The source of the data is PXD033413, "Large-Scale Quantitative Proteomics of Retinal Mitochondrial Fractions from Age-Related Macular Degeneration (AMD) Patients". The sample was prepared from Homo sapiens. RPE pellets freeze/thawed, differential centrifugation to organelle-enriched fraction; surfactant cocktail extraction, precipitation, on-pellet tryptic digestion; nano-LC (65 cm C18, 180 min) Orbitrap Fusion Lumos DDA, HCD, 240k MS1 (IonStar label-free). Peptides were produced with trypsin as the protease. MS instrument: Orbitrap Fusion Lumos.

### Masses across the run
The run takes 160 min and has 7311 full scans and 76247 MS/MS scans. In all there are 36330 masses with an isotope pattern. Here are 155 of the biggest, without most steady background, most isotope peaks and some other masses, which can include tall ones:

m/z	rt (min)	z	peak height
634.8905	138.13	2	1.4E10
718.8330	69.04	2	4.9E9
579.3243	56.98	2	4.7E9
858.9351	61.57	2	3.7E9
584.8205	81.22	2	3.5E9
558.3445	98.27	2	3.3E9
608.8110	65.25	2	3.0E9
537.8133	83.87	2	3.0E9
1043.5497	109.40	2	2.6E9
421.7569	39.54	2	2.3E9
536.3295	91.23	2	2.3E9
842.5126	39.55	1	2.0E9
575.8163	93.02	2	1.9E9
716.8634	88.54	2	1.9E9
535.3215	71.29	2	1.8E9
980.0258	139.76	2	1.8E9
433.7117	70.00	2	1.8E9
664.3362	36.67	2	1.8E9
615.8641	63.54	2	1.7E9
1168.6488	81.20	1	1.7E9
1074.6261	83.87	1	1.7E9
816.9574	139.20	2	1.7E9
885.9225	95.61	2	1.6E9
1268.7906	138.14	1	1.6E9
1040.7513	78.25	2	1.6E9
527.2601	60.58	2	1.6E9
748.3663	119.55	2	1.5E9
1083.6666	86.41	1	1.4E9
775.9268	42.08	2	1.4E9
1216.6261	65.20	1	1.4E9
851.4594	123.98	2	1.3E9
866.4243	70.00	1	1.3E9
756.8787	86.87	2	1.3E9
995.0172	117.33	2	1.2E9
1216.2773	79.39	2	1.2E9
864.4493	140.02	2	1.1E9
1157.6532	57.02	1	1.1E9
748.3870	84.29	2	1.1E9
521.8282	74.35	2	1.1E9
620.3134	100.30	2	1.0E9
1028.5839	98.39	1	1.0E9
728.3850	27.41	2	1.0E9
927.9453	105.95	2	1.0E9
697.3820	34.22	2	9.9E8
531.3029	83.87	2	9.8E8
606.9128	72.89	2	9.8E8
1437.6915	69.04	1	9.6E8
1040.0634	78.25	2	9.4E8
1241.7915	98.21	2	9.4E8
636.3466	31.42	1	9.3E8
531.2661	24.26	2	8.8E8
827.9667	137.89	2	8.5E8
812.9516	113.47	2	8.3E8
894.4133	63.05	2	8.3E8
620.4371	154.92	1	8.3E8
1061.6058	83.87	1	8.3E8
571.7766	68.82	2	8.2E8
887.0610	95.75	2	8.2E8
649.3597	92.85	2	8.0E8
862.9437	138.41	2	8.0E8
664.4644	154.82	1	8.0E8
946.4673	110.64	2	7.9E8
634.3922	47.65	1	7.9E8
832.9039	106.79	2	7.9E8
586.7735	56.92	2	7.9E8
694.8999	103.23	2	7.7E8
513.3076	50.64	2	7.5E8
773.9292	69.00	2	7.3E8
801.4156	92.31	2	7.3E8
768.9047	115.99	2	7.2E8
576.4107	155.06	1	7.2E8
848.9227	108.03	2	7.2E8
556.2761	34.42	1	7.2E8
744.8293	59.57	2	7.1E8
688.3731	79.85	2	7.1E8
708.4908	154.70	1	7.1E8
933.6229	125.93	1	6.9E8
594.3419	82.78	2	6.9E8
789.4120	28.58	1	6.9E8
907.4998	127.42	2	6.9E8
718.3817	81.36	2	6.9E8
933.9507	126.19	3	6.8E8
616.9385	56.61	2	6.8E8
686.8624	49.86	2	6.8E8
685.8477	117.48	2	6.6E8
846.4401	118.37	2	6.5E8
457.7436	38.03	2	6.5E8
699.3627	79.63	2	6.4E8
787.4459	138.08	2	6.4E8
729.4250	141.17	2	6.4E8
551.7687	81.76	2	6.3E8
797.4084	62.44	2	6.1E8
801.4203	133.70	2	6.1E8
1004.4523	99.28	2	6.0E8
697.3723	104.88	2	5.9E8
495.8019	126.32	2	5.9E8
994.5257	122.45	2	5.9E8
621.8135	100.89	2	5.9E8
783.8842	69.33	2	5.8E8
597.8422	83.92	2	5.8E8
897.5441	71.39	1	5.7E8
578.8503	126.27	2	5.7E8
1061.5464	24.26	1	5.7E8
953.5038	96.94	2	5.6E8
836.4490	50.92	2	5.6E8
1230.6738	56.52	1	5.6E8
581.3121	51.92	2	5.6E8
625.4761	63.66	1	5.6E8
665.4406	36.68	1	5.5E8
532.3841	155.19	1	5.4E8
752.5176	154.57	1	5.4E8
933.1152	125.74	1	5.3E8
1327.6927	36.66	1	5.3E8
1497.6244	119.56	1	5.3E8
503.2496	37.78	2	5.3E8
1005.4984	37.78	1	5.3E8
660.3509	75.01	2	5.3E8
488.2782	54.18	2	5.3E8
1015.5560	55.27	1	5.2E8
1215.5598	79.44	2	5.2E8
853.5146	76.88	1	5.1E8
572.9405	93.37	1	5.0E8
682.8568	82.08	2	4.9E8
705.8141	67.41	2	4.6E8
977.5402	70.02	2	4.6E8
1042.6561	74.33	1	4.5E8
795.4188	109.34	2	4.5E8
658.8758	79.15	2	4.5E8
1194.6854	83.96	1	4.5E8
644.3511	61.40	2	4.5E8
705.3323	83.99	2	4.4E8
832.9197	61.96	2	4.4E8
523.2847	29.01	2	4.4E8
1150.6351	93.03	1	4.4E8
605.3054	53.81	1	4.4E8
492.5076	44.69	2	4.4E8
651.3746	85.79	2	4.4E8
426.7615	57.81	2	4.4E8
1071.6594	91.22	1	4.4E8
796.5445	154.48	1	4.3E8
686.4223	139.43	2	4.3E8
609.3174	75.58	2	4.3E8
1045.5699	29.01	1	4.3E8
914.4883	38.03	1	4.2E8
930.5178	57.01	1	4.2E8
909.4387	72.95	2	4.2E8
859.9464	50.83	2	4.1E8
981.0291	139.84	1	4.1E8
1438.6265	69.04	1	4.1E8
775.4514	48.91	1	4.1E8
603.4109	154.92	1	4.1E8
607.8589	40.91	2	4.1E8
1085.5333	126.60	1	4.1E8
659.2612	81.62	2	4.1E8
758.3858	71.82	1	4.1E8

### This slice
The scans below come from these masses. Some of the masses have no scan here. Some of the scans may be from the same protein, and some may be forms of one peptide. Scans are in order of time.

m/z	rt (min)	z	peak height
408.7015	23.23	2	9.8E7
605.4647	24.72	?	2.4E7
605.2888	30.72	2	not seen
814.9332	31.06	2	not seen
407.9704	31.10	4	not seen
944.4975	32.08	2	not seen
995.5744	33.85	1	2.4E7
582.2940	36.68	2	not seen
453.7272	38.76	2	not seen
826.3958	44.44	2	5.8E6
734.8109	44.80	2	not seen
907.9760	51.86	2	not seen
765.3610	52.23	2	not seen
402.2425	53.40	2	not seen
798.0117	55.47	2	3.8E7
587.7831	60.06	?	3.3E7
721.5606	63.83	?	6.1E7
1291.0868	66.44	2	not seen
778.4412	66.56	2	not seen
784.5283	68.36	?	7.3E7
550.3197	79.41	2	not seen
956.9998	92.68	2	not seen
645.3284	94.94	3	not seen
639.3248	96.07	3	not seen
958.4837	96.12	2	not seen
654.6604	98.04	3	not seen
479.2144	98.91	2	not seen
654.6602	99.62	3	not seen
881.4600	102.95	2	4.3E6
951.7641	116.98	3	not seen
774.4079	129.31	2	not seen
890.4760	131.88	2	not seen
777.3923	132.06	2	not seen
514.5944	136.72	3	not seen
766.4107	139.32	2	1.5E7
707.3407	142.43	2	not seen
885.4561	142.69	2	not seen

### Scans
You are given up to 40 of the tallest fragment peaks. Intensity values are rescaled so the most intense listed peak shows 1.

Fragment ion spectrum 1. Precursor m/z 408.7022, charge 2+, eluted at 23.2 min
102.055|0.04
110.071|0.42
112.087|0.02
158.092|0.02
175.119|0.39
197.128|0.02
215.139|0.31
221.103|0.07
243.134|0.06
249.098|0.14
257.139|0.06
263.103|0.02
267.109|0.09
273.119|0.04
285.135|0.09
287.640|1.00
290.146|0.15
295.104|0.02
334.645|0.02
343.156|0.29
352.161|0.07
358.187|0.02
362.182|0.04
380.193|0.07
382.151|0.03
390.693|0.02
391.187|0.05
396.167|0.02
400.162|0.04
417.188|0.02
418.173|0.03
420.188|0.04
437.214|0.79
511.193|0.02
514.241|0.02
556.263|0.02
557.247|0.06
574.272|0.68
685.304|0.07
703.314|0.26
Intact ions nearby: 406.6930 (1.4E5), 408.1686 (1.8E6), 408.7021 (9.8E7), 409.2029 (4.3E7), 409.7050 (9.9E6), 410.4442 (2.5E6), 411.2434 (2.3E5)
Labelled peaks: no ion series assigned
Call: unknown

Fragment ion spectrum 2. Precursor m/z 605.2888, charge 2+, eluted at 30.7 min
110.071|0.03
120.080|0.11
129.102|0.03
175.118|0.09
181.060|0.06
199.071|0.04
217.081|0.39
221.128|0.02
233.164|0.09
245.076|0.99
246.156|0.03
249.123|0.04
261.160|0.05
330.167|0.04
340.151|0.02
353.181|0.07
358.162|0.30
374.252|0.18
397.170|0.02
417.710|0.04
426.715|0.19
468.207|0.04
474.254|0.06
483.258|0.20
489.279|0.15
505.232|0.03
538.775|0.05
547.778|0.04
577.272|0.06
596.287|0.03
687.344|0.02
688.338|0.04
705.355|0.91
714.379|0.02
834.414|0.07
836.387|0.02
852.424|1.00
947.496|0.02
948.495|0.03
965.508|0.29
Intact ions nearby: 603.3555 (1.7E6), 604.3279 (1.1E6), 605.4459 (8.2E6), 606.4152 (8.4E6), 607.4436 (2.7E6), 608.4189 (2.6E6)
Labelled peaks:
mz,ion
175.12,y1 +R
246.16,y2 +A
374.25,y3 +K
489.28,y4 +D
705.36,y6 +TD
353.18,y6++
852.42,y7 +F
426.72,y7++
965.51,y8 +L
483.26,y8++
547.78,y9++ +E
245.08,b2 +DE
358.16,b3 +L
505.23,b4 +F
687.34,y6-H2O
834.41,y7-H2O
417.71,y7-H2O++
947.50,y8-H2O
474.25,y8-H2O++
538.78,y9-H2O++
340.15,b3-H2O
217.08,a2
330.17,a3
596.29,parent-H2O++
221.13,internal FT-CO
233.16,internal LF-CO
249.12,internal FT
261.16,internal LF
120.08,imm(F)
948.50,y8-H2O isotope
Call: DELFTDDKAR
Match confidence: 99%
From: Carnitine O-palmitoyltransferase 2, mitochondrial (CPT2, P23786)

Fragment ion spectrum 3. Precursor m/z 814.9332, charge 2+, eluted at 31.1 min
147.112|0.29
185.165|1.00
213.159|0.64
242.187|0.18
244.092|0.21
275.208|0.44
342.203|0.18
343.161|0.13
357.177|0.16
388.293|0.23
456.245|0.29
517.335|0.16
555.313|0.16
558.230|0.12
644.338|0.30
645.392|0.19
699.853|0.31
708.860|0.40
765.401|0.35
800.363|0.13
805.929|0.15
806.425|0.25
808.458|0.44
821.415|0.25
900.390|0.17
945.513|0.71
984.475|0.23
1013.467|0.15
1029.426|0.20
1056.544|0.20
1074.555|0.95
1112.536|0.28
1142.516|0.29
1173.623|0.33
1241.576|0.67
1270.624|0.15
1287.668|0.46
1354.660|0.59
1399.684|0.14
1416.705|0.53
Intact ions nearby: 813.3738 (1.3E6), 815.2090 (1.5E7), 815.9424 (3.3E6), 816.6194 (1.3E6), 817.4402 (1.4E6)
Labelled peaks:
mz,ion
147.11,y1 +K
275.21,y2 +K
388.29,y3 +L
517.34,y4 +E
645.39,y5 +Q
808.46,y6 +Y
945.51,y7 +H
1074.56,y8 +E
1173.62,y9 +V
1287.67,y10 +N
644.34,y10++
1416.71,y11 +E
708.86,y11++
765.40,y12++ +L
213.16,b2 +VL
342.20,b3 +E
456.25,b4 +N
555.31,b5 +V
821.42,b7 +EH
984.48,b8 +Y
1112.54,b9 +Q
1241.58,b10 +E
1354.66,b11 +L
1056.54,y8-H2O
1399.68,y11-NH3
699.85,y11-H2O++
185.17,a2
805.93,parent-H2O++
806.43,parent-NH3++
242.19,internal LK
244.09,internal EN
343.16,internal ENV
357.18,internal LEN
558.23,internal EHYQ
Call: VLENVEHYQELKK
Match confidence: 99%
From: Alpha-1,3/1,6-mannosyltransferase ALG2 (ALG2, Q9H553)

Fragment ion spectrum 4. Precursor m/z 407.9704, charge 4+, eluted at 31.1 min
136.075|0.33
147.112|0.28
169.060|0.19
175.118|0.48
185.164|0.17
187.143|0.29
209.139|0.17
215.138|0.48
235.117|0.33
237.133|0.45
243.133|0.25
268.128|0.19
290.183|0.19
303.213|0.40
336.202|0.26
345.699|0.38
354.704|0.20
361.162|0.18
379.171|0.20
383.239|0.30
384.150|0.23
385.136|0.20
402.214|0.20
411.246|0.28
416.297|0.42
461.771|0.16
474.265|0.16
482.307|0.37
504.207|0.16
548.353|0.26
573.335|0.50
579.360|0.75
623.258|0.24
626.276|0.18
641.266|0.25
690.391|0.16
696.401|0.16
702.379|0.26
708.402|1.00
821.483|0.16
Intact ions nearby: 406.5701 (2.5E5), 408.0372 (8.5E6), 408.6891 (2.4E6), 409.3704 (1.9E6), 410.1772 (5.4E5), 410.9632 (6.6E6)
Labelled peaks:
mz,ion
147.11,y1 +K
185.16,a2
136.08,imm(Y)
Call: VLENVEHYQELKK
Match confidence: 60%
Not ruled out: another sequence or form (confidence 40%)
From: Alpha-1,3/1,6-mannosyltransferase ALG2 (ALG2, Q9H553), if the peptide is right
Likely interfering peptide: QGDTIEYLKR, charge 3, m/z 408.22; its peaks: y1 175.12, y2 303.21, y3 416.30, y4 579.36, y5 708.40, y6 821.48

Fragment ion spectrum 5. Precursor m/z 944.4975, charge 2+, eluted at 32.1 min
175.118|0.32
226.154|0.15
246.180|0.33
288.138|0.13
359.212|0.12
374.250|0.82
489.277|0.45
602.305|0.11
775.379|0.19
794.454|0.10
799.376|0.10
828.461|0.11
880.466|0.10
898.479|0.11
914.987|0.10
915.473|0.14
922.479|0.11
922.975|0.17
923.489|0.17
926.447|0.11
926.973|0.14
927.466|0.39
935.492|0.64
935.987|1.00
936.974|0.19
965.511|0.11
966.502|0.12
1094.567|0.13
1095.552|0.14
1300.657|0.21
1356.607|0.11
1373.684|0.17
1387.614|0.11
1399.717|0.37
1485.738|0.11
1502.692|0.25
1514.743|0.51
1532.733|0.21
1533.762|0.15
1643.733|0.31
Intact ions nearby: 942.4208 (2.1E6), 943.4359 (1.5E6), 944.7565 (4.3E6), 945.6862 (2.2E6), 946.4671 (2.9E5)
Against scan 2, the neutral mass is about 678.42 Da heavier. Recurring here: that scan's y1, y3, y4 and y8. Shifted by that mass: that scan's b2 to 923.49 (b8 here).
Labelled peaks:
mz,ion
175.12,y1 +R
374.25,y3 +KA
489.28,y4 +D
965.51,y8
775.38,y13++
794.45,b7
923.49,b8 +E
1399.72,b12
1514.74,b13 +D
1532.73,y13-NH3
935.49,parent-H2O++
935.99,parent-NH3++
226.15,internal PK
Call: LPKPSRDELFTDDKAR
Match confidence: 90%
From: Carnitine O-palmitoyltransferase 2, mitochondrial (CPT2, P23786)

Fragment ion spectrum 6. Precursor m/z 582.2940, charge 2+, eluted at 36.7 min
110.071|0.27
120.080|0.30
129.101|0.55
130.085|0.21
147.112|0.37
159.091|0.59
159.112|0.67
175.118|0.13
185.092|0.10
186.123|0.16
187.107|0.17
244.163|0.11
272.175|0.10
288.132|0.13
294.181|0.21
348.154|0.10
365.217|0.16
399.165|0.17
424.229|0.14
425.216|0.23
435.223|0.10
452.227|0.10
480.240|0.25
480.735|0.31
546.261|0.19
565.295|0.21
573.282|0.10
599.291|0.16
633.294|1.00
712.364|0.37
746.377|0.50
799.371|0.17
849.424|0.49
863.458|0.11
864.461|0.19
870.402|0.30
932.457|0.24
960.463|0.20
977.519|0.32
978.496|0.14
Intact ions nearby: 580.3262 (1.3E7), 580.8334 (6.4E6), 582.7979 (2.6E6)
Labelled peaks:
mz,ion
147.11,y1 +K
294.18,y2 +F
365.22,y3 +A
565.30,y5 +AE
712.36,y6 +F
849.42,y7 +H
425.22,y7++
187.11,b2 +SV
452.23,b4 +QH
599.29,b5 +F
799.37,b7 +AE
870.40,b8 +A
129.10,y1-H2O
130.09,y1-NH3
960.46,y8-NH3
480.24,y8-H2O++
480.74,y8-NH3++
159.11,a2
424.23,a4
348.15,internal FAE
110.07,imm(H)
120.08,imm(F)
Call: SVQHFAEAFK
Match confidence: 99%
From: WW domain-containing oxidoreductase (WWOX, Q9NZC7)

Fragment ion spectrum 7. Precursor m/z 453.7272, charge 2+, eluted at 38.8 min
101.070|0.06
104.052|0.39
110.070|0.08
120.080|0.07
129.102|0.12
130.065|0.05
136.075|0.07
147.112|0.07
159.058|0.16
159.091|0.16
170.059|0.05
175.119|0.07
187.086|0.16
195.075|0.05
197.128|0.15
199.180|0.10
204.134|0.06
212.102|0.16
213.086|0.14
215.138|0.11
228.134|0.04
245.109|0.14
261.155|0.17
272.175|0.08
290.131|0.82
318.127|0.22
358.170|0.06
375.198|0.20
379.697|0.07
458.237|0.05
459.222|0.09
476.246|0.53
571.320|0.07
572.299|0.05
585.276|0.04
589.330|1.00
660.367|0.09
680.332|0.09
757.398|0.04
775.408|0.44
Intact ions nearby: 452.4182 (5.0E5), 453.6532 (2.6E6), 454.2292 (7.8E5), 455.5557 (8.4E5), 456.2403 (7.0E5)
Labelled peaks:
mz,ion
147.11,y1 +K
204.13,y2 +G
261.16,y3 +G
375.20,y4 +N
476.25,y5 +T
589.33,y6 +I
775.41,y7 +W
318.13,b2 +MW
129.10,y1-H2O
358.17,y4-NH3
458.24,y5-H2O
459.22,y5-NH3
571.32,y6-H2O
572.30,y6-NH3
757.40,y7-H2O
379.70,y7-NH3++
290.13,a2
197.13,internal IT-H2O
215.14,internal IT
104.05,imm(M)
159.09,imm(W)
Call: MWITNGGK
Match confidence: 99%
From: Medium-chain specific acyl-CoA dehydrogenase, mitochondrial (ACADM, P11310)

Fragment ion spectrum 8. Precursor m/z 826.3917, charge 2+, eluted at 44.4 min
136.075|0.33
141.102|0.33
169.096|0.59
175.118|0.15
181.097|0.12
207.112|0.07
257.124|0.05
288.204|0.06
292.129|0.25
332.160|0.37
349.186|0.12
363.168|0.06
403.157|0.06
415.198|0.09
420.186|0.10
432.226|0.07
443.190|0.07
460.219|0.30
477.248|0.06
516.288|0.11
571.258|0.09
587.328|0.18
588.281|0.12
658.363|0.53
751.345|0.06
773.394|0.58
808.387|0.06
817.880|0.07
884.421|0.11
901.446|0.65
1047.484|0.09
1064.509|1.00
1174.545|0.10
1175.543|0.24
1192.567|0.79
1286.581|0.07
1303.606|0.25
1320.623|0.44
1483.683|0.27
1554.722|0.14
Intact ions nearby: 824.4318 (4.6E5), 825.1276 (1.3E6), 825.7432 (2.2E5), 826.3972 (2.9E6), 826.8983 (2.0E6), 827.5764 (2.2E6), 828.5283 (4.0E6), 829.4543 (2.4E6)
Labelled peaks:
mz,ion
175.12,y1 +R
288.20,y2 +L
516.29,y4 +NN
587.33,y5 +A
658.36,y6 +A
773.39,y7 +D
901.45,y8 +Q
1064.51,y9 +Y
1192.57,y10 +Q
1320.62,y11 +Q
1483.68,y12 +Y
1554.72,y13 +A
169.10,b2 +PA
332.16,b3 +Y
460.22,b4 +Q
588.28,b5 +Q
751.35,b6 +Y
884.42,y8-NH3
1047.48,y9-NH3
1174.55,y10-H2O
1175.54,y10-NH3
1303.61,y11-NH3
443.19,b4-NH3
571.26,b5-NH3
141.10,a2
432.23,a4
817.88,parent-NH3++
257.12,internal QQ
292.13,internal YQ
363.17,internal AYQ
420.19,internal YQQ
136.08,imm(Y)
Call: PAYQQYQDAANNLR
Match confidence: 99%
From: Protein disulfide-isomerase A4 (PDIA4, P13667)

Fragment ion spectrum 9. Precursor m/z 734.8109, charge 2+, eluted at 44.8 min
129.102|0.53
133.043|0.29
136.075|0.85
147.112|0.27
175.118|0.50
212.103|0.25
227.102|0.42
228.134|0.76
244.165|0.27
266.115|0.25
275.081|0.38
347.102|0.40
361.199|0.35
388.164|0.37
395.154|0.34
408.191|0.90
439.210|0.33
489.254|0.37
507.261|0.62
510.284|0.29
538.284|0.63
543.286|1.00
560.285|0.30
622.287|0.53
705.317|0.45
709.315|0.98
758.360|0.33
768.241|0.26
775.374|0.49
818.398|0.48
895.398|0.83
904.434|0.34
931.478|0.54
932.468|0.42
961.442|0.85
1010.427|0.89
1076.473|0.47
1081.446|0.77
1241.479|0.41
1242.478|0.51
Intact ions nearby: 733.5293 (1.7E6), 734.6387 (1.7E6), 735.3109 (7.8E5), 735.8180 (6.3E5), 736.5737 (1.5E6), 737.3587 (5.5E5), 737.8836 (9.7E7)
Labelled peaks:
mz,ion
147.11,y1 +K
408.19,y3 +C(cam)T
507.26,y4 +V
622.29,y5 +D
709.32,y6 +S
895.40,y7 +W
1010.43,y8 +D
1241.48,y10 +C(cam)A
228.13,b2 +IN
388.16,b3 +C(cam)
129.10,y1-H2O
489.25,y4-H2O
347.10,internal C(cam)AD
133.04,imm(C(cam))
1242.48,y10 isotope
Call: INC(cam)ADWSDVC(cam)TK
Match confidence: 99%
From: Thioredoxin domain-containing protein 16 (TXNDC16, Q9P2K2)

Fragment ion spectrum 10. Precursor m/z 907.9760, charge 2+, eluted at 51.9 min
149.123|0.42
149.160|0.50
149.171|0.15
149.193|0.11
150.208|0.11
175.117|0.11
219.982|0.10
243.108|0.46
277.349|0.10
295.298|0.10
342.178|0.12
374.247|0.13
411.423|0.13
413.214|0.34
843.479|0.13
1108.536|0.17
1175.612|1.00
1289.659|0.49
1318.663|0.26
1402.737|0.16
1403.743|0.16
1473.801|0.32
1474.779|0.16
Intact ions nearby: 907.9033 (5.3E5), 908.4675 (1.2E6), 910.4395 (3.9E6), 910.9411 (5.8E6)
Labelled peaks:
mz,ion
175.12,y1 +R
374.25,y3 +AK
1175.61,y10
1289.66,y11 +N
1402.74,y12 +L
243.11,b2 +NQ
342.18,b3 +V
413.21,b4 +A
1403.74,y12 isotope
Call: NQVALNPQNTVFDAKR
Match confidence: 90%
From: Heat shock 70 kDa protein 1A (HSPA1A, P0DMV8)

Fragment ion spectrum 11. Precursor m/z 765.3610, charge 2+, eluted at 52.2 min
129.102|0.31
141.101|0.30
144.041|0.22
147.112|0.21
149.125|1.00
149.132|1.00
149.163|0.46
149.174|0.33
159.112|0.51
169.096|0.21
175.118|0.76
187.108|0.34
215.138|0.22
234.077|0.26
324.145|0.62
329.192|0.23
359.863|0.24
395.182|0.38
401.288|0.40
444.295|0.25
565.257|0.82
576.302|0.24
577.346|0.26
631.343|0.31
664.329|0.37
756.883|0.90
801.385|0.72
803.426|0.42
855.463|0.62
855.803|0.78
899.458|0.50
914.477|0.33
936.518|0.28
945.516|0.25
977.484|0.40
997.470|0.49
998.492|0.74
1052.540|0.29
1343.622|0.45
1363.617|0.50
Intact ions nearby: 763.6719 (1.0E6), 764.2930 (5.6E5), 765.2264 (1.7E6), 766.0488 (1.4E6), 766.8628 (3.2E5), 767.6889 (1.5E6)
Labelled peaks:
mz,ion
175.12,y1 +R
565.26,y4 +MMQ
664.33,y5 +V
801.39,y6 +H
914.48,y7 +L
1343.62,y11
187.11,b2 +SV
169.10,b2-H2O
159.11,a2
Call: SVANDELHVMMQR
Match confidence: 99%
From: Lysosomal-trafficking regulator (LYST, Q99698)

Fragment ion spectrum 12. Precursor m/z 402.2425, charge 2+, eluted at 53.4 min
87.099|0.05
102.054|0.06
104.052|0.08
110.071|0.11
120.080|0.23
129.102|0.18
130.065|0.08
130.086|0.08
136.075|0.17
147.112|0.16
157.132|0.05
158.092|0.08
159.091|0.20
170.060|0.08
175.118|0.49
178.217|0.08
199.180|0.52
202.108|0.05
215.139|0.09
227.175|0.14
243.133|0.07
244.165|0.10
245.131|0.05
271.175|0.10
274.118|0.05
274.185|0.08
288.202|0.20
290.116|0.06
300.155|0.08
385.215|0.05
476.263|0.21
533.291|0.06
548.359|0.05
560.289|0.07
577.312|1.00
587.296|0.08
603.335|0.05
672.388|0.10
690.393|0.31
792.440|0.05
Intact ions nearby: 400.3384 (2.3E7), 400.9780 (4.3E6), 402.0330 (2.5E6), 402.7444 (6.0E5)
Labelled peaks:
mz,ion
175.12,y1 +R
288.20,y2 +L
476.26,y4 +GM
577.31,y5 +T
690.39,y6 +L
227.18,b2 +IL
158.09,y1-NH3
271.18,y2-NH3
560.29,y5-NH3
672.39,y6-H2O
199.18,a2
215.14,internal LT
245.13,internal ML
290.12,internal TGM
104.05,imm(M)
Call: ILTGMLR
Match confidence: 98%
From: Vesicle transport through interaction with t-SNAREs homolog 1A (VTI1A, Q96AJ9)

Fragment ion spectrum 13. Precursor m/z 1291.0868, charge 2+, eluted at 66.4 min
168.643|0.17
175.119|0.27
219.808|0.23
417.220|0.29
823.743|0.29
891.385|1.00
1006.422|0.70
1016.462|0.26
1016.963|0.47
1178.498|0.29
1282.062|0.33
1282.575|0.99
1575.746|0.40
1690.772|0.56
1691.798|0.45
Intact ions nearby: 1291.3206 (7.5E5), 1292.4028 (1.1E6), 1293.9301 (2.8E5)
Labelled peaks:
mz,ion
175.12,y1 +R
417.22,y3 +NQ
891.39,y8
1006.42,y9 +D
1016.46,y18++
1575.75,b14
1690.77,b15 +D
1282.06,parent-H2O++
1282.58,parent-NH3++
1016.96,y18++ isotope
Call: IAYSDEVRNELLGDDGNSSENQR
Match confidence: 60%
Not ruled out: another sequence or form (confidence 40%)
From: Vesicle transport through interaction with t-SNAREs homolog 1A (VTI1A, Q96AJ9), if the peptide is right

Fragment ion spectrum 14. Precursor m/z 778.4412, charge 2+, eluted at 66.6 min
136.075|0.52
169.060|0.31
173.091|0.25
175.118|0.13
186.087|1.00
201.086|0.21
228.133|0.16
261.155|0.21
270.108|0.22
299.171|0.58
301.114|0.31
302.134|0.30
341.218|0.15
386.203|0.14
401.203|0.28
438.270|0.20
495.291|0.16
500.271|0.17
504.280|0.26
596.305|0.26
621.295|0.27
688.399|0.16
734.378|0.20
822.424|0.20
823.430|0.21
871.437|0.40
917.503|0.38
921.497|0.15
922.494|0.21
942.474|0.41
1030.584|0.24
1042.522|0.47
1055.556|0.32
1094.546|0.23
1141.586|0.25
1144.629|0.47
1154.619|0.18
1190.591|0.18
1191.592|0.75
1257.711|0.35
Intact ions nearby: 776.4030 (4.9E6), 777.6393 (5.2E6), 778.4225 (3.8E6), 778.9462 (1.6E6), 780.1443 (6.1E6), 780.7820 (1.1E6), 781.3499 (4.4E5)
Labelled peaks:
mz,ion
261.16,y2 +NK
504.28,y4 +KD
688.40,y6 +AL
917.50,y8 +TQ
1030.58,y9 +L
1144.63,y10 +N
1257.71,y11 +L
186.09,b2 +GQ
299.17,b3 +I
169.06,b2-NH3
922.49,b9-NH3
341.22,internal ILN
Call: GQILNLTQALKDNK
Match confidence: 99%
From: Phosphatidylinositol 4-kinase type 2-alpha (PI4K2A, Q9BTU6)

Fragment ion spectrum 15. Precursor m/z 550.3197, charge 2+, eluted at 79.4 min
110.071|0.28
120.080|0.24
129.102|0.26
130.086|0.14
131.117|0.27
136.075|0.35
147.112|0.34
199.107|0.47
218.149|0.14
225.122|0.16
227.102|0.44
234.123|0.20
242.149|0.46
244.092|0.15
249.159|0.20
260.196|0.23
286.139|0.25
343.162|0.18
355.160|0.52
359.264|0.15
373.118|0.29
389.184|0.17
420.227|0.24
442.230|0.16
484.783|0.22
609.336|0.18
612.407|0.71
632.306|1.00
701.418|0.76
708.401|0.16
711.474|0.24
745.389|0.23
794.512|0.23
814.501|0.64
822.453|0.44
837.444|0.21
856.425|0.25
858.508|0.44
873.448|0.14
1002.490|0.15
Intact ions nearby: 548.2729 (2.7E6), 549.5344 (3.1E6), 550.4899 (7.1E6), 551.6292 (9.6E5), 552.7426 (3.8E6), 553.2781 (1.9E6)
Labelled peaks:
mz,ion
147.11,y1 +K
260.20,y2 +L
359.26,y3 +V
701.42,y6 +NEV
814.50,y7 +I
286.14,b3 +GDI
129.10,y1-H2O
130.09,y1-NH3
343.16,internal NEV
442.23,internal NEVV
Call: GDIINEVVLK
Match confidence: 99%
From: Torsin-3A (TOR3A, Q9H497)

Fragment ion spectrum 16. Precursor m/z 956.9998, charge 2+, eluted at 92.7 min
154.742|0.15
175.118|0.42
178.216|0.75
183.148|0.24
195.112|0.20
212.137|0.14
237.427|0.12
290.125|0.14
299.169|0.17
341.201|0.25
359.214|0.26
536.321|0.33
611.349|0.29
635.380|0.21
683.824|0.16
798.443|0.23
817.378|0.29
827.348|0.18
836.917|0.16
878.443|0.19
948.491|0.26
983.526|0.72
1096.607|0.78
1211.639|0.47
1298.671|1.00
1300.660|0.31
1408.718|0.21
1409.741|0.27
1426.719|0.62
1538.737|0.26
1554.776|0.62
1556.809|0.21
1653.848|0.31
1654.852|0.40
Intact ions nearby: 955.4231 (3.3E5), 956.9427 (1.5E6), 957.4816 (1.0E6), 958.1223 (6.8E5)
Labelled peaks:
mz,ion
175.12,y1 +R
536.32,y4 +TFL
635.38,y5 +V
798.44,y6 +Y
983.53,y8 +GQ
1096.61,y9 +L
1211.64,y10 +D
1298.67,y11 +S
1426.72,y12 +Q
1554.78,y13 +Q
1653.85,y14 +V
359.21,b3 +KMV
817.38,b7
1408.72,y12-H2O
341.20,b3-H2O
948.49,parent-NH3++
299.17,internal LGQ
1654.85,y14 isotope
Call: KMVQQSDLGQYVTFLR
Match confidence: 99%
From: Alpha-1,3/1,6-mannosyltransferase ALG2 (ALG2, Q9H553)

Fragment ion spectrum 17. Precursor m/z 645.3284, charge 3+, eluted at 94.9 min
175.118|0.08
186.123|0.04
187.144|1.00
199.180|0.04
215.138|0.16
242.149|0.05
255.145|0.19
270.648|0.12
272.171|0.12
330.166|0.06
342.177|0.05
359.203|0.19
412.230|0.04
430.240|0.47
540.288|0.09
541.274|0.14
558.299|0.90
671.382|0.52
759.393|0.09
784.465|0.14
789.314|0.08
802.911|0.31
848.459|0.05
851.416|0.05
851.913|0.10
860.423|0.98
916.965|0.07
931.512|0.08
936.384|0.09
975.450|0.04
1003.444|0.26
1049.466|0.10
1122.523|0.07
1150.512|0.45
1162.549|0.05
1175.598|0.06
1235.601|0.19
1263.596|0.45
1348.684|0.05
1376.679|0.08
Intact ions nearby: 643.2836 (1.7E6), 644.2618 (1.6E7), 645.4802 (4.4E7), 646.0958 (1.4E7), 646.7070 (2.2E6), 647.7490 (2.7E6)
Labelled peaks:
mz,ion
175.12,y1 +R
272.17,y2 +P
359.20,y3 +S
430.24,y4 +A
558.30,y5 +Q
671.38,y6 +I
784.47,y7 +L
1175.60,y10 +DEF
802.91,y13++ +SWR
860.42,y14++ +D
916.97,y15++ +L
215.14,b2 +TL
330.17,b3 +D
1003.44,b8
1150.51,b9 +F
1263.60,b10 +L
1376.68,b11 +I
255.15,y2-NH3
342.18,y3-NH3
412.23,y4-H2O
540.29,y5-H2O
541.27,y5-NH3
270.65,y5-H2O++
851.42,y14-H2O++
851.91,y14-NH3++
187.14,a2
975.45,a8
1122.52,a9
1235.60,a10
1348.68,a11
242.15,internal IQ
Call: TLDSWRDEFLIQASPR
Match confidence: 99%
From: Ras-related protein Rab-7a (RAB7A, P51149)

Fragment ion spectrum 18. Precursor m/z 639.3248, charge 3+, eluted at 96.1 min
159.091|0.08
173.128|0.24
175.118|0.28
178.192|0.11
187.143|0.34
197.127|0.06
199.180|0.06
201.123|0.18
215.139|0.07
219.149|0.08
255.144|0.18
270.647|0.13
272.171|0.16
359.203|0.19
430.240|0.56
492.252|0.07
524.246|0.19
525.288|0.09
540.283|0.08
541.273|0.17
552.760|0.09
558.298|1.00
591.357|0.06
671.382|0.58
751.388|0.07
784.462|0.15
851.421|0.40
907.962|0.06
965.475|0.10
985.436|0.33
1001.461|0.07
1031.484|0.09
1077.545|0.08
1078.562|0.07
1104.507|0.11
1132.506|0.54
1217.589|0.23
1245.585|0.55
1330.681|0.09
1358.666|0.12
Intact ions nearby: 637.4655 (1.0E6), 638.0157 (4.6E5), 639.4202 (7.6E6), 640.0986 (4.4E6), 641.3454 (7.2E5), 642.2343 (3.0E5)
Labelled peaks:
mz,ion
175.12,y1 +R
272.17,y2 +P
359.20,y3 +S
430.24,y4 +A
558.30,y5 +Q
671.38,y6 +I
784.46,y7 +L
851.42,y14++
907.96,y15++ +L
215.14,b2 +TL
985.44,b8
1132.51,b9 +F
1245.59,b10 +L
1358.67,b11 +I
255.14,y2-NH3
540.28,y5-H2O
541.27,y5-NH3
270.65,y5-H2O++
197.13,b2-H2O
187.14,a2
1104.51,a9
1217.59,a10
1330.68,a11
159.09,imm(W)
Call: TLDSWRD(-h2o)EFLIQASPR
Match confidence: 35%
Not ruled out: TLD(-h2o)SWRDEFLIQASPR (confidence 35%); TLDS(-h2o)WRDEFLIQASPR (confidence 10%); another sequence or form (confidence 20%)
Same sequence; the site is what is uncertain.
From: Ras-related protein Rab-7a (RAB7A, P51149)

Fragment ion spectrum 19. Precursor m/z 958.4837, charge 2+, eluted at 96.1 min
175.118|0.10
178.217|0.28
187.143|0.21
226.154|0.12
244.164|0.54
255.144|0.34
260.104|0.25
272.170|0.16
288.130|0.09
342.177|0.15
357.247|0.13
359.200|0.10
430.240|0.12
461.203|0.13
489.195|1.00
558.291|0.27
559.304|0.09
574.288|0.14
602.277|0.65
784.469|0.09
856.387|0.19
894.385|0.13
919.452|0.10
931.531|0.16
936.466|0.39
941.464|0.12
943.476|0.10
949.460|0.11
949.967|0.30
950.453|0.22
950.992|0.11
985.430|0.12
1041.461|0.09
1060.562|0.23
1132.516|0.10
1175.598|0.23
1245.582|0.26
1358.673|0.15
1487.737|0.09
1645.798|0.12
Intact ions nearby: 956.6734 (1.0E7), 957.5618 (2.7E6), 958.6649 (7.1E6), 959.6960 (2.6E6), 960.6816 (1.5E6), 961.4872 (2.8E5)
Relative to scan 17, the neutral mass is about 18.01 Da lighter. The peaks in common include that scan's y1, y2, y3, y4, y5, y7 and y10. Moved by the same mass: that scan's b8 to 985.43, b9 to 1132.52, b10 to 1245.58, b11 to 1358.67.
Labelled peaks:
mz,ion
175.12,y1 +R
272.17,y2 +P
359.20,y3 +S
430.24,y4 +A
558.29,y5 +Q
784.47,y7 +LI
931.53,y8 +F
1060.56,y9 +E
1175.60,y10 +D
856.39,b7
985.43,b8 +E
1132.52,b9 +F
1245.58,b10 +L
1358.67,b11 +I
255.14,y2-NH3
342.18,y3-NH3
187.14,a2
949.46,parent-H2O++
949.97,parent-NH3++
Call: TLD(-h2o)SWRDEFLIQASPR
Match confidence: 50%
Not ruled out: T(-h2o)LDSWRDEFLIQASPR (confidence 20%); TLDS(-h2o)WRDEFLIQASPR (confidence 15%); another sequence or form (confidence 15%)
Same sequence; the site is what is uncertain.
From: Ras-related protein Rab-7a (RAB7A, P51149)

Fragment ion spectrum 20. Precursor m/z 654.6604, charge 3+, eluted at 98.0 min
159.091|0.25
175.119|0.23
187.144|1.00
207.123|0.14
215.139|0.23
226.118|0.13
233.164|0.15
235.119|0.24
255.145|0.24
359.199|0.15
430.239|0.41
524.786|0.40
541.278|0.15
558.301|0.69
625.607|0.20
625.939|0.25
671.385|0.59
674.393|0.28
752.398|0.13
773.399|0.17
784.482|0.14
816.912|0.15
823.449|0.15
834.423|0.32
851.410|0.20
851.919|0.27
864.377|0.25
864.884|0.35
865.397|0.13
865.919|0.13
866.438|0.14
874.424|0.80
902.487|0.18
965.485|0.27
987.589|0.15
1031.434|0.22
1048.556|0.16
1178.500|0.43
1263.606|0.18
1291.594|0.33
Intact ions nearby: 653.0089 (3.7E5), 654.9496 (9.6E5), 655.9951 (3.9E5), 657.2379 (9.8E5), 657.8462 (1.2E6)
Compared with scan 17, the neutral mass is about 28.00 Da heavier. The peaks in common include that scan's b2, y1, y3, y4, y5, y6 and y7. Shifted by that mass, divided by the ion's charge: that scan's b8 to 1031.43, b9 to 1178.50, b10 to 1291.59, y13++ to 816.91, y14++ to 874.42.
Labelled peaks:
mz,ion
175.12,y1 +R
359.20,y3 +SP
430.24,y4 +A
558.30,y5 +Q
671.39,y6 +I
784.48,y7 +L
816.91,y13++
874.42,y14++ +D
215.14,b2 +TL
1031.43,b8
1178.50,b9 +F
1291.59,b10 +L
255.15,y2-NH3
541.28,y5-NH3
865.92,y14-NH3++
187.14,a2
1263.61,a10
159.09,imm(W)
Call: TLDS(fo)WRDEFLIQASPR
Match confidence: 60%
Not ruled out: another sequence or form (confidence 40%)
From: Ras-related protein Rab-7a (RAB7A, P51149), if the peptide is right

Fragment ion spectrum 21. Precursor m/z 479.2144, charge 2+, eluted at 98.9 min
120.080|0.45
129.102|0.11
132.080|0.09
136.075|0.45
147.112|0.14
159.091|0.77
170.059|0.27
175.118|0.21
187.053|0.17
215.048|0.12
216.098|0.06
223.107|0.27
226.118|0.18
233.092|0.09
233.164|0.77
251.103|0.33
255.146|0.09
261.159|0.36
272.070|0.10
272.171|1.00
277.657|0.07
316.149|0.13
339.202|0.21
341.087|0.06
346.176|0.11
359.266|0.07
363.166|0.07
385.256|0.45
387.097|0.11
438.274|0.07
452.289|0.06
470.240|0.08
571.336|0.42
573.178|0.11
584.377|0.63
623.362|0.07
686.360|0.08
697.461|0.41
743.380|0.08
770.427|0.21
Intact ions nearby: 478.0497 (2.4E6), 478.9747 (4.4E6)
Labelled peaks:
mz,ion
175.12,y1 +R
272.17,y2 +P
385.26,y3 +L
571.34,y4 +W
686.36,y5 +D
743.38,y6 +G
215.05,b2 +C(pyrocam)A
272.07,b3 +G
387.10,b4 +D
573.18,b5 +W
255.15,y2-NH3
277.66,y4-NH3++
187.05,a2
159.09,imm(W)
Call: C(pyrocam)AGDWLPR
Match confidence: 75%
Not ruled out: another sequence or form (confidence 25%)
From: Alpha-1,3/1,6-mannosyltransferase ALG2 (ALG2, Q9H553), if the peptide is right

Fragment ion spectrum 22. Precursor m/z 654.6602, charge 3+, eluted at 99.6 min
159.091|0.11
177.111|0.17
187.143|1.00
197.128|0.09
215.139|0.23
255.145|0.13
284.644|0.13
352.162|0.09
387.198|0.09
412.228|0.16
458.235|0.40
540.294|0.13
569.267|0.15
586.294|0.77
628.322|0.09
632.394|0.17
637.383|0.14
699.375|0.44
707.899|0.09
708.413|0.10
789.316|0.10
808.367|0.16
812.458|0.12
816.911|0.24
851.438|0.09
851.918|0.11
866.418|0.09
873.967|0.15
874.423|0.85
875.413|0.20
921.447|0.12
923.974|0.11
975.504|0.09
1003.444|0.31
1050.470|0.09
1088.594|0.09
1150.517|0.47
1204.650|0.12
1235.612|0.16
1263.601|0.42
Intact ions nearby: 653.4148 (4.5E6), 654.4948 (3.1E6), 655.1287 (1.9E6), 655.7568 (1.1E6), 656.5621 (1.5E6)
Relative to scan 17, the neutral mass is about 28.00 Da heavier. Shared peaks include that scan's b2, b8, b9 and b10. Shifted by that mass: that scan's y3 to 387.20, y4 to 458.24, y5 to 586.29, y6 to 699.38, y7 to 812.46.
Labelled peaks:
mz,ion
387.20,y3 +S(fo)PR
458.24,y4 +A
586.29,y5 +Q
699.38,y6 +I
812.46,y7 +L
816.91,y13++
874.42,y14++ +D
215.14,b2 +TL
1003.44,b8
1150.52,b9 +F
1263.60,b10 +L
255.15,y2-NH3
569.27,y5-NH3
284.64,y5-H2O++
197.13,b2-H2O
187.14,a2
1235.61,a10
159.09,imm(W)
Call: TLDSWRDEFLIQAS(fo)PR
Match confidence: 90%
From: Ras-related protein Rab-7a (RAB7A, P51149)

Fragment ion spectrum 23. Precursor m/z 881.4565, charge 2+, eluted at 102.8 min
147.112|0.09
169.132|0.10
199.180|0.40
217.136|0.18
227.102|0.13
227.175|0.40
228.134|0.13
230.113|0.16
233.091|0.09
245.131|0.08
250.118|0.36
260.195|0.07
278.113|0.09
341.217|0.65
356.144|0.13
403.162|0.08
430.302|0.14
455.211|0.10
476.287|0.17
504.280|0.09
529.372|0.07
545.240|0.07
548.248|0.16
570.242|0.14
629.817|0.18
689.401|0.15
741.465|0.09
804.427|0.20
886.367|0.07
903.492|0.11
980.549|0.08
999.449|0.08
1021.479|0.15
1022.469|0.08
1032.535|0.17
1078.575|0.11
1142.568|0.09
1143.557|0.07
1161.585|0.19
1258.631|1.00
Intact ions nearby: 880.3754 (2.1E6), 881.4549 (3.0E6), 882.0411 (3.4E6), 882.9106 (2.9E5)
Labelled peaks:
mz,ion
147.11,y1 +K
260.20,y2 +I
430.30,y4 +GL
529.37,y5 +V
689.40,y6 +C(cam)
804.43,y7 +D
903.49,y8 +V
1032.54,y9 +E
1161.59,y10 +E
1258.63,y11 +P
629.82,y11++
227.18,b2 +LL
341.22,b3 +N
504.28,b4 +Y
1143.56,y10-H2O
199.18,a2
476.29,a4
227.10,internal PE
228.13,internal LN
250.12,internal NY-CO
278.11,internal NY
356.14,internal PEE
455.21,internal PEEV
570.24,internal PEEVD
Call: LLNYPEEVDC(cam)VGLIK
Match confidence: 99%
From: Centrosomal protein of 44 kDa (CEP44, Q9C0F1)

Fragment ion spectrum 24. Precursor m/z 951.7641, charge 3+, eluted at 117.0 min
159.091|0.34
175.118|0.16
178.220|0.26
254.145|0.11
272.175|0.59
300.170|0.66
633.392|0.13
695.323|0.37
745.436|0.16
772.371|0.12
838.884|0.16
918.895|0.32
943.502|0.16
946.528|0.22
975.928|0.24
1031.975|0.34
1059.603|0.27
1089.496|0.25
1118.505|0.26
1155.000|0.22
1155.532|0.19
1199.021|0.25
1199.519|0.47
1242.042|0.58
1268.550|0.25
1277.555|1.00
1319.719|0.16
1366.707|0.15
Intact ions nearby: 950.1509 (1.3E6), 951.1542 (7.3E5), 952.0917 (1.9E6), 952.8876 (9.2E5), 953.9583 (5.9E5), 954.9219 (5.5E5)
Labelled peaks:
mz,ion
175.12,y1 +R
1118.51,y10
695.32,y12++ +RD
838.88,y15++ +TAD
918.90,y16++ +C(cam)
1031.98,y18++ +LL
1089.50,y19++ +D
1155.00,y20++ +M
1242.04,y22++ +SS
1277.56,y23++ +A
300.17,b2 +IW
1268.55,y23-H2O++
1199.02,b22-H2O++
1199.52,b22-NH3++
272.18,a2
159.09,imm(W)
Call: IWASSMDLLC(cam)TADRDFSSGETATYR
Match confidence: 90%
From: Tyrosine-protein phosphatase non-receptor type 13 (PTPN13, Q12923)

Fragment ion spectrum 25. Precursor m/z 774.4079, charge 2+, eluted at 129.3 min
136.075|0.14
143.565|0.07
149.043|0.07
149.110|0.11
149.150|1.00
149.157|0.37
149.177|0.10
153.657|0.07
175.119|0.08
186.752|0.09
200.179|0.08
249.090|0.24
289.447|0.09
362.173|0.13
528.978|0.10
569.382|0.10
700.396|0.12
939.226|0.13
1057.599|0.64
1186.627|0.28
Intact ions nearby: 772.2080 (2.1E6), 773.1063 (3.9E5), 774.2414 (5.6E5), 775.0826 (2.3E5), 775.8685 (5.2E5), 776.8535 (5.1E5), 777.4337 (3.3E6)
Labelled peaks:
mz,ion
175.12,y1 +R
700.40,y6
1057.60,y9 +PFI
249.09,b2 +M(ox)T
362.17,b3 +I
Call: M(ox)TIEPFISLDLPR
Match confidence: 90%
From: Tyrosine-protein phosphatase non-receptor type 13 (PTPN13, Q12923)

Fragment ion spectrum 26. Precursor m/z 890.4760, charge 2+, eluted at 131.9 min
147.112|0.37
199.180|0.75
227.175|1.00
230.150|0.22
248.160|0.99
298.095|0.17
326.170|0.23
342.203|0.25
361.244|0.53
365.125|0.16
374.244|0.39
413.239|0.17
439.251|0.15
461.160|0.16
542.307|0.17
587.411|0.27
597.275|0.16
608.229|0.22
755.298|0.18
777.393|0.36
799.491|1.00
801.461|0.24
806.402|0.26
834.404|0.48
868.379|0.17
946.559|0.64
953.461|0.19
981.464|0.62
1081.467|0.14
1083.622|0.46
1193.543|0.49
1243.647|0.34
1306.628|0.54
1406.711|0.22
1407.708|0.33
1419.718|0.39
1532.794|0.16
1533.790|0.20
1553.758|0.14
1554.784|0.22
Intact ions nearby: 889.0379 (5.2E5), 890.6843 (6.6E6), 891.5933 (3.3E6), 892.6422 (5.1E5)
Labelled peaks:
mz,ion
147.11,y1 +K
248.16,y2 +T
361.24,y3 +L
587.41,y5 +LL
799.49,y7 +PD
946.56,y8 +F
1083.62,y9 +H
542.31,y9++
1243.65,y10 +C(cam)
1406.71,y11 +Y
777.39,y12++ +F
227.18,b2 +IL
374.24,b3 +F
981.46,b7
1193.54,b9 +PD
597.28,b9++
1306.63,b10 +L
1419.72,b11 +L
1532.79,b12 +L
230.15,y2-H2O
199.18,a2
298.10,internal C(cam)H
326.17,internal PDL
342.20,internal DLL
439.25,internal PDLL
461.16,internal YC(cam)H
608.23,internal FYC(cam)H
1407.71,y11 isotope
1533.79,b12 isotope
Call: ILFYC(cam)HFPDLLLTK
Match confidence: 99%
From: Alpha-1,3/1,6-mannosyltransferase ALG2 (ALG2, Q9H553)

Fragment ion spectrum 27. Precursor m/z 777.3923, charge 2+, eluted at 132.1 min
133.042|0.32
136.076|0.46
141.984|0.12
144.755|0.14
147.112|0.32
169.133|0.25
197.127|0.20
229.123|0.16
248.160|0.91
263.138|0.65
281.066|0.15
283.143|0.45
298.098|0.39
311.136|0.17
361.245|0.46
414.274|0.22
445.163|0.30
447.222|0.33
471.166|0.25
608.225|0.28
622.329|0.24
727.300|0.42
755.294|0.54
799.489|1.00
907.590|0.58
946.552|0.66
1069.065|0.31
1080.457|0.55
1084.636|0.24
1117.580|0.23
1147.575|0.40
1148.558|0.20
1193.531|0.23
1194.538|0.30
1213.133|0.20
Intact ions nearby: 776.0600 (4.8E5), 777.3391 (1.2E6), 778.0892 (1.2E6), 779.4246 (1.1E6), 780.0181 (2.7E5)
Compared with scan 26, the neutral mass is about 226.17 Da lighter. The peaks in common include that scan's y1, y2, y3, y7 and y8. Shifted by that mass: that scan's b7 to 755.29 (b5 here), b10 to 1080.46 (b8 here), b11 to 1193.53 (b9 here).
Labelled peaks:
mz,ion
147.11,y1 +K
248.16,y2 +T
361.25,y3 +L
799.49,y7
946.55,y8 +F
622.33,y10++ +C(cam)H
311.14,b2 +FY
471.17,b3 +C(cam)
608.23,b4 +H
755.29,b5 +F
1080.46,b8 +PDL
1193.53,b9 +L
283.14,a2
727.30,a5
445.16,internal C(cam)HF
133.04,imm(C(cam))
136.08,imm(Y)
1194.54,b9 isotope
Call: FYC(cam)HFPDLLLTK
Match confidence: 99%
From: Alpha-1,3/1,6-mannosyltransferase ALG2 (ALG2, Q9H553)

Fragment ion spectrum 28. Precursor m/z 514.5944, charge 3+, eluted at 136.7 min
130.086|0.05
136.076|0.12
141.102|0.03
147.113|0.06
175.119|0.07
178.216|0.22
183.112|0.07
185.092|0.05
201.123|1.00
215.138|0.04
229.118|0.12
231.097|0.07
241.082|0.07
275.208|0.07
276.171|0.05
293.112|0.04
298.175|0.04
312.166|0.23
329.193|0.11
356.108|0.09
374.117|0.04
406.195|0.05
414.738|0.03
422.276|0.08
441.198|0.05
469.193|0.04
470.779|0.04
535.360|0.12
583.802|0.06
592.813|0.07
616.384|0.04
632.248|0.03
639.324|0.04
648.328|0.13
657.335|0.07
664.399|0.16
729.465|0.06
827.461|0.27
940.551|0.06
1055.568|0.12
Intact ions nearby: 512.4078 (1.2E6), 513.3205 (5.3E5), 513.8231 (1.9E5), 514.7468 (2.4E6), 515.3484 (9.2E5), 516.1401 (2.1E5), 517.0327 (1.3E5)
Labelled peaks:
mz,ion
147.11,y1 +K
275.21,y2 +K
422.28,y3 +F
535.36,y4 +L
664.40,y5 +E
827.46,y6 +Y
940.55,y7 +L
470.78,y7++
1055.57,y8 +D
592.81,y9++ +E
657.34,y10++ +E
229.12,b2 +DL
130.09,y1-NH3
583.80,y9-H2O++
648.33,y10-H2O++
469.19,b4-H2O
201.12,a2
276.17,internal FK
293.11,internal YE
356.11,internal EED-H2O
374.12,internal EED
406.20,internal LYE
136.08,imm(Y)
Call: DLEEDLYELFKK
Match confidence: 99%
From: Phosphatidylinositol 4-kinase type 2-alpha (PI4K2A, Q9BTU6)

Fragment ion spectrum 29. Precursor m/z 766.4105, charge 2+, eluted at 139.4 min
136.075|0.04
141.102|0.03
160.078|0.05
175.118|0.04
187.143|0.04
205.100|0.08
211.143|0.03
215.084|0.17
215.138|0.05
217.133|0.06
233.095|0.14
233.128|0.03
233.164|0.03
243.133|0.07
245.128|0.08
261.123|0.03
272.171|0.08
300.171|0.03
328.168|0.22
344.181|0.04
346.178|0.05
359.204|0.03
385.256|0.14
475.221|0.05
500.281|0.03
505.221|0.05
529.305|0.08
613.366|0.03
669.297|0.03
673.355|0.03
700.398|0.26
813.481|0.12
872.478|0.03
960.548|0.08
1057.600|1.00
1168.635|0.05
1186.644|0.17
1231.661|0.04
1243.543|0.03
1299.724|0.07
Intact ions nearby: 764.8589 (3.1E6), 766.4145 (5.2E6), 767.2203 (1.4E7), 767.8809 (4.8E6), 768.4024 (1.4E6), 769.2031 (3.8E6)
Compared with scan 25, the neutral mass is about 15.99 Da lighter. Recurring here: scan 25's y1, y6 and y9. Shifted by that mass: scan 25's b2 to 233.10, b3 to 346.18.
Labelled peaks:
mz,ion
175.12,y1 +R
272.17,y2 +P
385.26,y3 +L
500.28,y4 +D
613.37,y5 +L
700.40,y6 +S
813.48,y7 +I
960.55,y8 +F
1057.60,y9 +P
529.31,y9++
1186.64,y10 +E
1299.72,y11 +I
233.10,b2 +MT
346.18,b3 +I
475.22,b4 +E
1168.64,y10-H2O
215.08,b2-H2O
328.17,b3-H2O
205.10,a2
187.14,internal TI-CO
211.14,internal LP
215.14,internal TI
217.13,internal PF-CO
243.13,internal IE
245.13,internal PF
344.18,internal TIE
673.36,internal PFISLD
Call: MTIEPFISLDLPR
Match confidence: 99%
From: Tyrosine-protein phosphatase non-receptor type 13 (PTPN13, Q12923)

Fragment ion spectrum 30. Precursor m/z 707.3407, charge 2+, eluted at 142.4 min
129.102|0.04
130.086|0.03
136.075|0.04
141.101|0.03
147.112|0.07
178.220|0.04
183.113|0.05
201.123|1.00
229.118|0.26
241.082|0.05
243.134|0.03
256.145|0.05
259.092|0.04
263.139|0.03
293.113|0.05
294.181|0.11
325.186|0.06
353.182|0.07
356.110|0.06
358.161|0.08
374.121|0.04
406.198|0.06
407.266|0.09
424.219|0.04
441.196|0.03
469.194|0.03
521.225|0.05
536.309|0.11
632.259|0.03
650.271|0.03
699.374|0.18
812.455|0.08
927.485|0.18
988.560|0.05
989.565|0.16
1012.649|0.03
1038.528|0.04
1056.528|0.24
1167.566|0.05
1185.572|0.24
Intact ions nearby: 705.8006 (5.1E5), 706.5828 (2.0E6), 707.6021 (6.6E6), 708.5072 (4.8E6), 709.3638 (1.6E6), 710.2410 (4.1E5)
Relative to scan 28, the neutral mass is about 128.09 Da lighter. Recurring here: scan 28's b2 and y1. Moved by the same mass: scan 28's y3 to 294.18 (y2 here), y4 to 407.27 (y3 here), y5 to 536.31 (y4 here), y6 to 699.37 (y5 here), y7 to 812.46 (y6 here).
Labelled peaks:
mz,ion
147.11,y1 +K
294.18,y2 +F
407.27,y3 +L
536.31,y4 +E
699.37,y5 +Y
812.46,y6 +L
927.49,y7 +D
1056.53,y8 +E
1185.57,y9 +E
229.12,b2 +DL
358.16,b3 +E
129.10,y1-H2O
130.09,y1-NH3
1038.53,y8-H2O
1167.57,y9-H2O
469.19,b4-H2O
201.12,a2
241.08,internal EE-H2O
243.13,internal LE
259.09,internal EE
293.11,internal YE
356.11,internal EED-H2O
374.12,internal EED
406.20,internal LYE
521.23,internal EDLY
136.08,imm(Y)
Call: DLEEDLYELFK
Match confidence: 99%
From: Phosphatidylinositol 4-kinase type 2-alpha (PI4K2A, Q9BTU6)

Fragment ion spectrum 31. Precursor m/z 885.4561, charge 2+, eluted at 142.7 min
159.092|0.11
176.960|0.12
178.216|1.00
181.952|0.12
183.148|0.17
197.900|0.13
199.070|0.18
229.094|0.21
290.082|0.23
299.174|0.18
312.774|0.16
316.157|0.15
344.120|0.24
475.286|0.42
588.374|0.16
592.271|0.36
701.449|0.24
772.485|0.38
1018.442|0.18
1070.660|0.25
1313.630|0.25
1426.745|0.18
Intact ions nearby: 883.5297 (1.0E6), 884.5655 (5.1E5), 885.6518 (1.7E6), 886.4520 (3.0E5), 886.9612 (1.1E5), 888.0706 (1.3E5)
Labelled peaks:
mz,ion
475.29,y5
588.37,y6 +L
701.45,y7 +L
772.49,y8 +A
1070.66,y11 +NAI
Call: (pyro)-QGIC(cam)EENAIALLSAAVK
Match confidence: 90%
From: RCC1 and BTB domain-containing protein 2 (RCBTB2, O95199)

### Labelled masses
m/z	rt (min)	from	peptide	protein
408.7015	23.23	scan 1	not assigned	-
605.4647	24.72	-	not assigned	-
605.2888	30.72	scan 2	DELFTDDKAR	CPT2
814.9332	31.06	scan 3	VLENVEHYQELKK	ALG2
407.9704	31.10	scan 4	VLENVEHYQELKK (uncertain)	ALG2, if the peptide is right
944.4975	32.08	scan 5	LPKPSRDELFTDDKAR	CPT2
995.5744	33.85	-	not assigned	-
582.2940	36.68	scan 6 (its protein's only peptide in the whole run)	SVQHFAEAFK	WWOX (rests on one peptide)
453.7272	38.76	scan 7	MWITNGGK	ACADM
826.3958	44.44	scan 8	PAYQQYQDAANNLR	PDIA4
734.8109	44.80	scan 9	INC(cam)ADWSDVC(cam)TK	TXNDC16
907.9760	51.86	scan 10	NQVALNPQNTVFDAKR	HSPA1A
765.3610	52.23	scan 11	SVANDELHVMMQR	LYST
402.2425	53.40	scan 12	ILTGMLR	VTI1A
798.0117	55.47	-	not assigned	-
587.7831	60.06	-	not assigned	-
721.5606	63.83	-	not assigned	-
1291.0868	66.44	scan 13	IAYSDEVRNELLGDDGNSSENQR (uncertain)	VTI1A, if the peptide is right
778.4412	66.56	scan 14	GQILNLTQALKDNK	PI4K2A
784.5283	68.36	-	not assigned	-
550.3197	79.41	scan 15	GDIINEVVLK	TOR3A
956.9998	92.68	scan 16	KMVQQSDLGQYVTFLR	ALG2
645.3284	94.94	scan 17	TLDSWRDEFLIQASPR	RAB7A
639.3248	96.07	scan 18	TLDSWRD(-h2o)EFLIQASPR (site uncertain)	RAB7A
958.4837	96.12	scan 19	TLD(-h2o)SWRDEFLIQASPR (site uncertain)	RAB7A
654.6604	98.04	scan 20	TLDS(fo)WRDEFLIQASPR (uncertain)	RAB7A, if the peptide is right
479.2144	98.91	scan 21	C(pyrocam)AGDWLPR (uncertain)	ALG2, if the peptide is right
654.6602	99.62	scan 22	TLDSWRDEFLIQAS(fo)PR	RAB7A
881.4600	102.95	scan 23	LLNYPEEVDC(cam)VGLIK	CEP44
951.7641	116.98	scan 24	IWASSMDLLC(cam)TADRDFSSGETATYR	PTPN13
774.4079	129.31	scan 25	M(ox)TIEPFISLDLPR	PTPN13
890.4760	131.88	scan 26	ILFYC(cam)HFPDLLLTK	ALG2
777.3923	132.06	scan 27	FYC(cam)HFPDLLLTK	ALG2
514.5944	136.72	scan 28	DLEEDLYELFKK	PI4K2A
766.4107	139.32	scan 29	MTIEPFISLDLPR	PTPN13
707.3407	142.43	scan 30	DLEEDLYELFK	PI4K2A
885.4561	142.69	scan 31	(pyro)-QGIC(cam)EENAIALLSAAVK	RCBTB2

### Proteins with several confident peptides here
- Scans 2 and 5: 2 peptides of Carnitine O-palmitoyltransferase 2, mitochondrial (CPT2, P23786). These scans cover residues 226-241 of its 658 residues.
- Scans 3, 16, 26 and 27: 4 peptides of Alpha-1,3/1,6-mannosyltransferase ALG2 (ALG2, Q9H553). These scans cover residues 133-146 and 274-301 of its 416 residues. Scans 4 and 21 may belong here too.
- Scans 14, 28 and 30: 3 peptides of Phosphatidylinositol 4-kinase type 2-alpha (PI4K2A, Q9BTU6). These scans cover residues 396-407 and 425-438 of its 479 residues.
- Scans 24, 25 and 29: 2 peptides of Tyrosine-protein phosphatase non-receptor type 13 (PTPN13, Q12923). These scans cover residues 298-322 and 546-558 of its 2485 residues.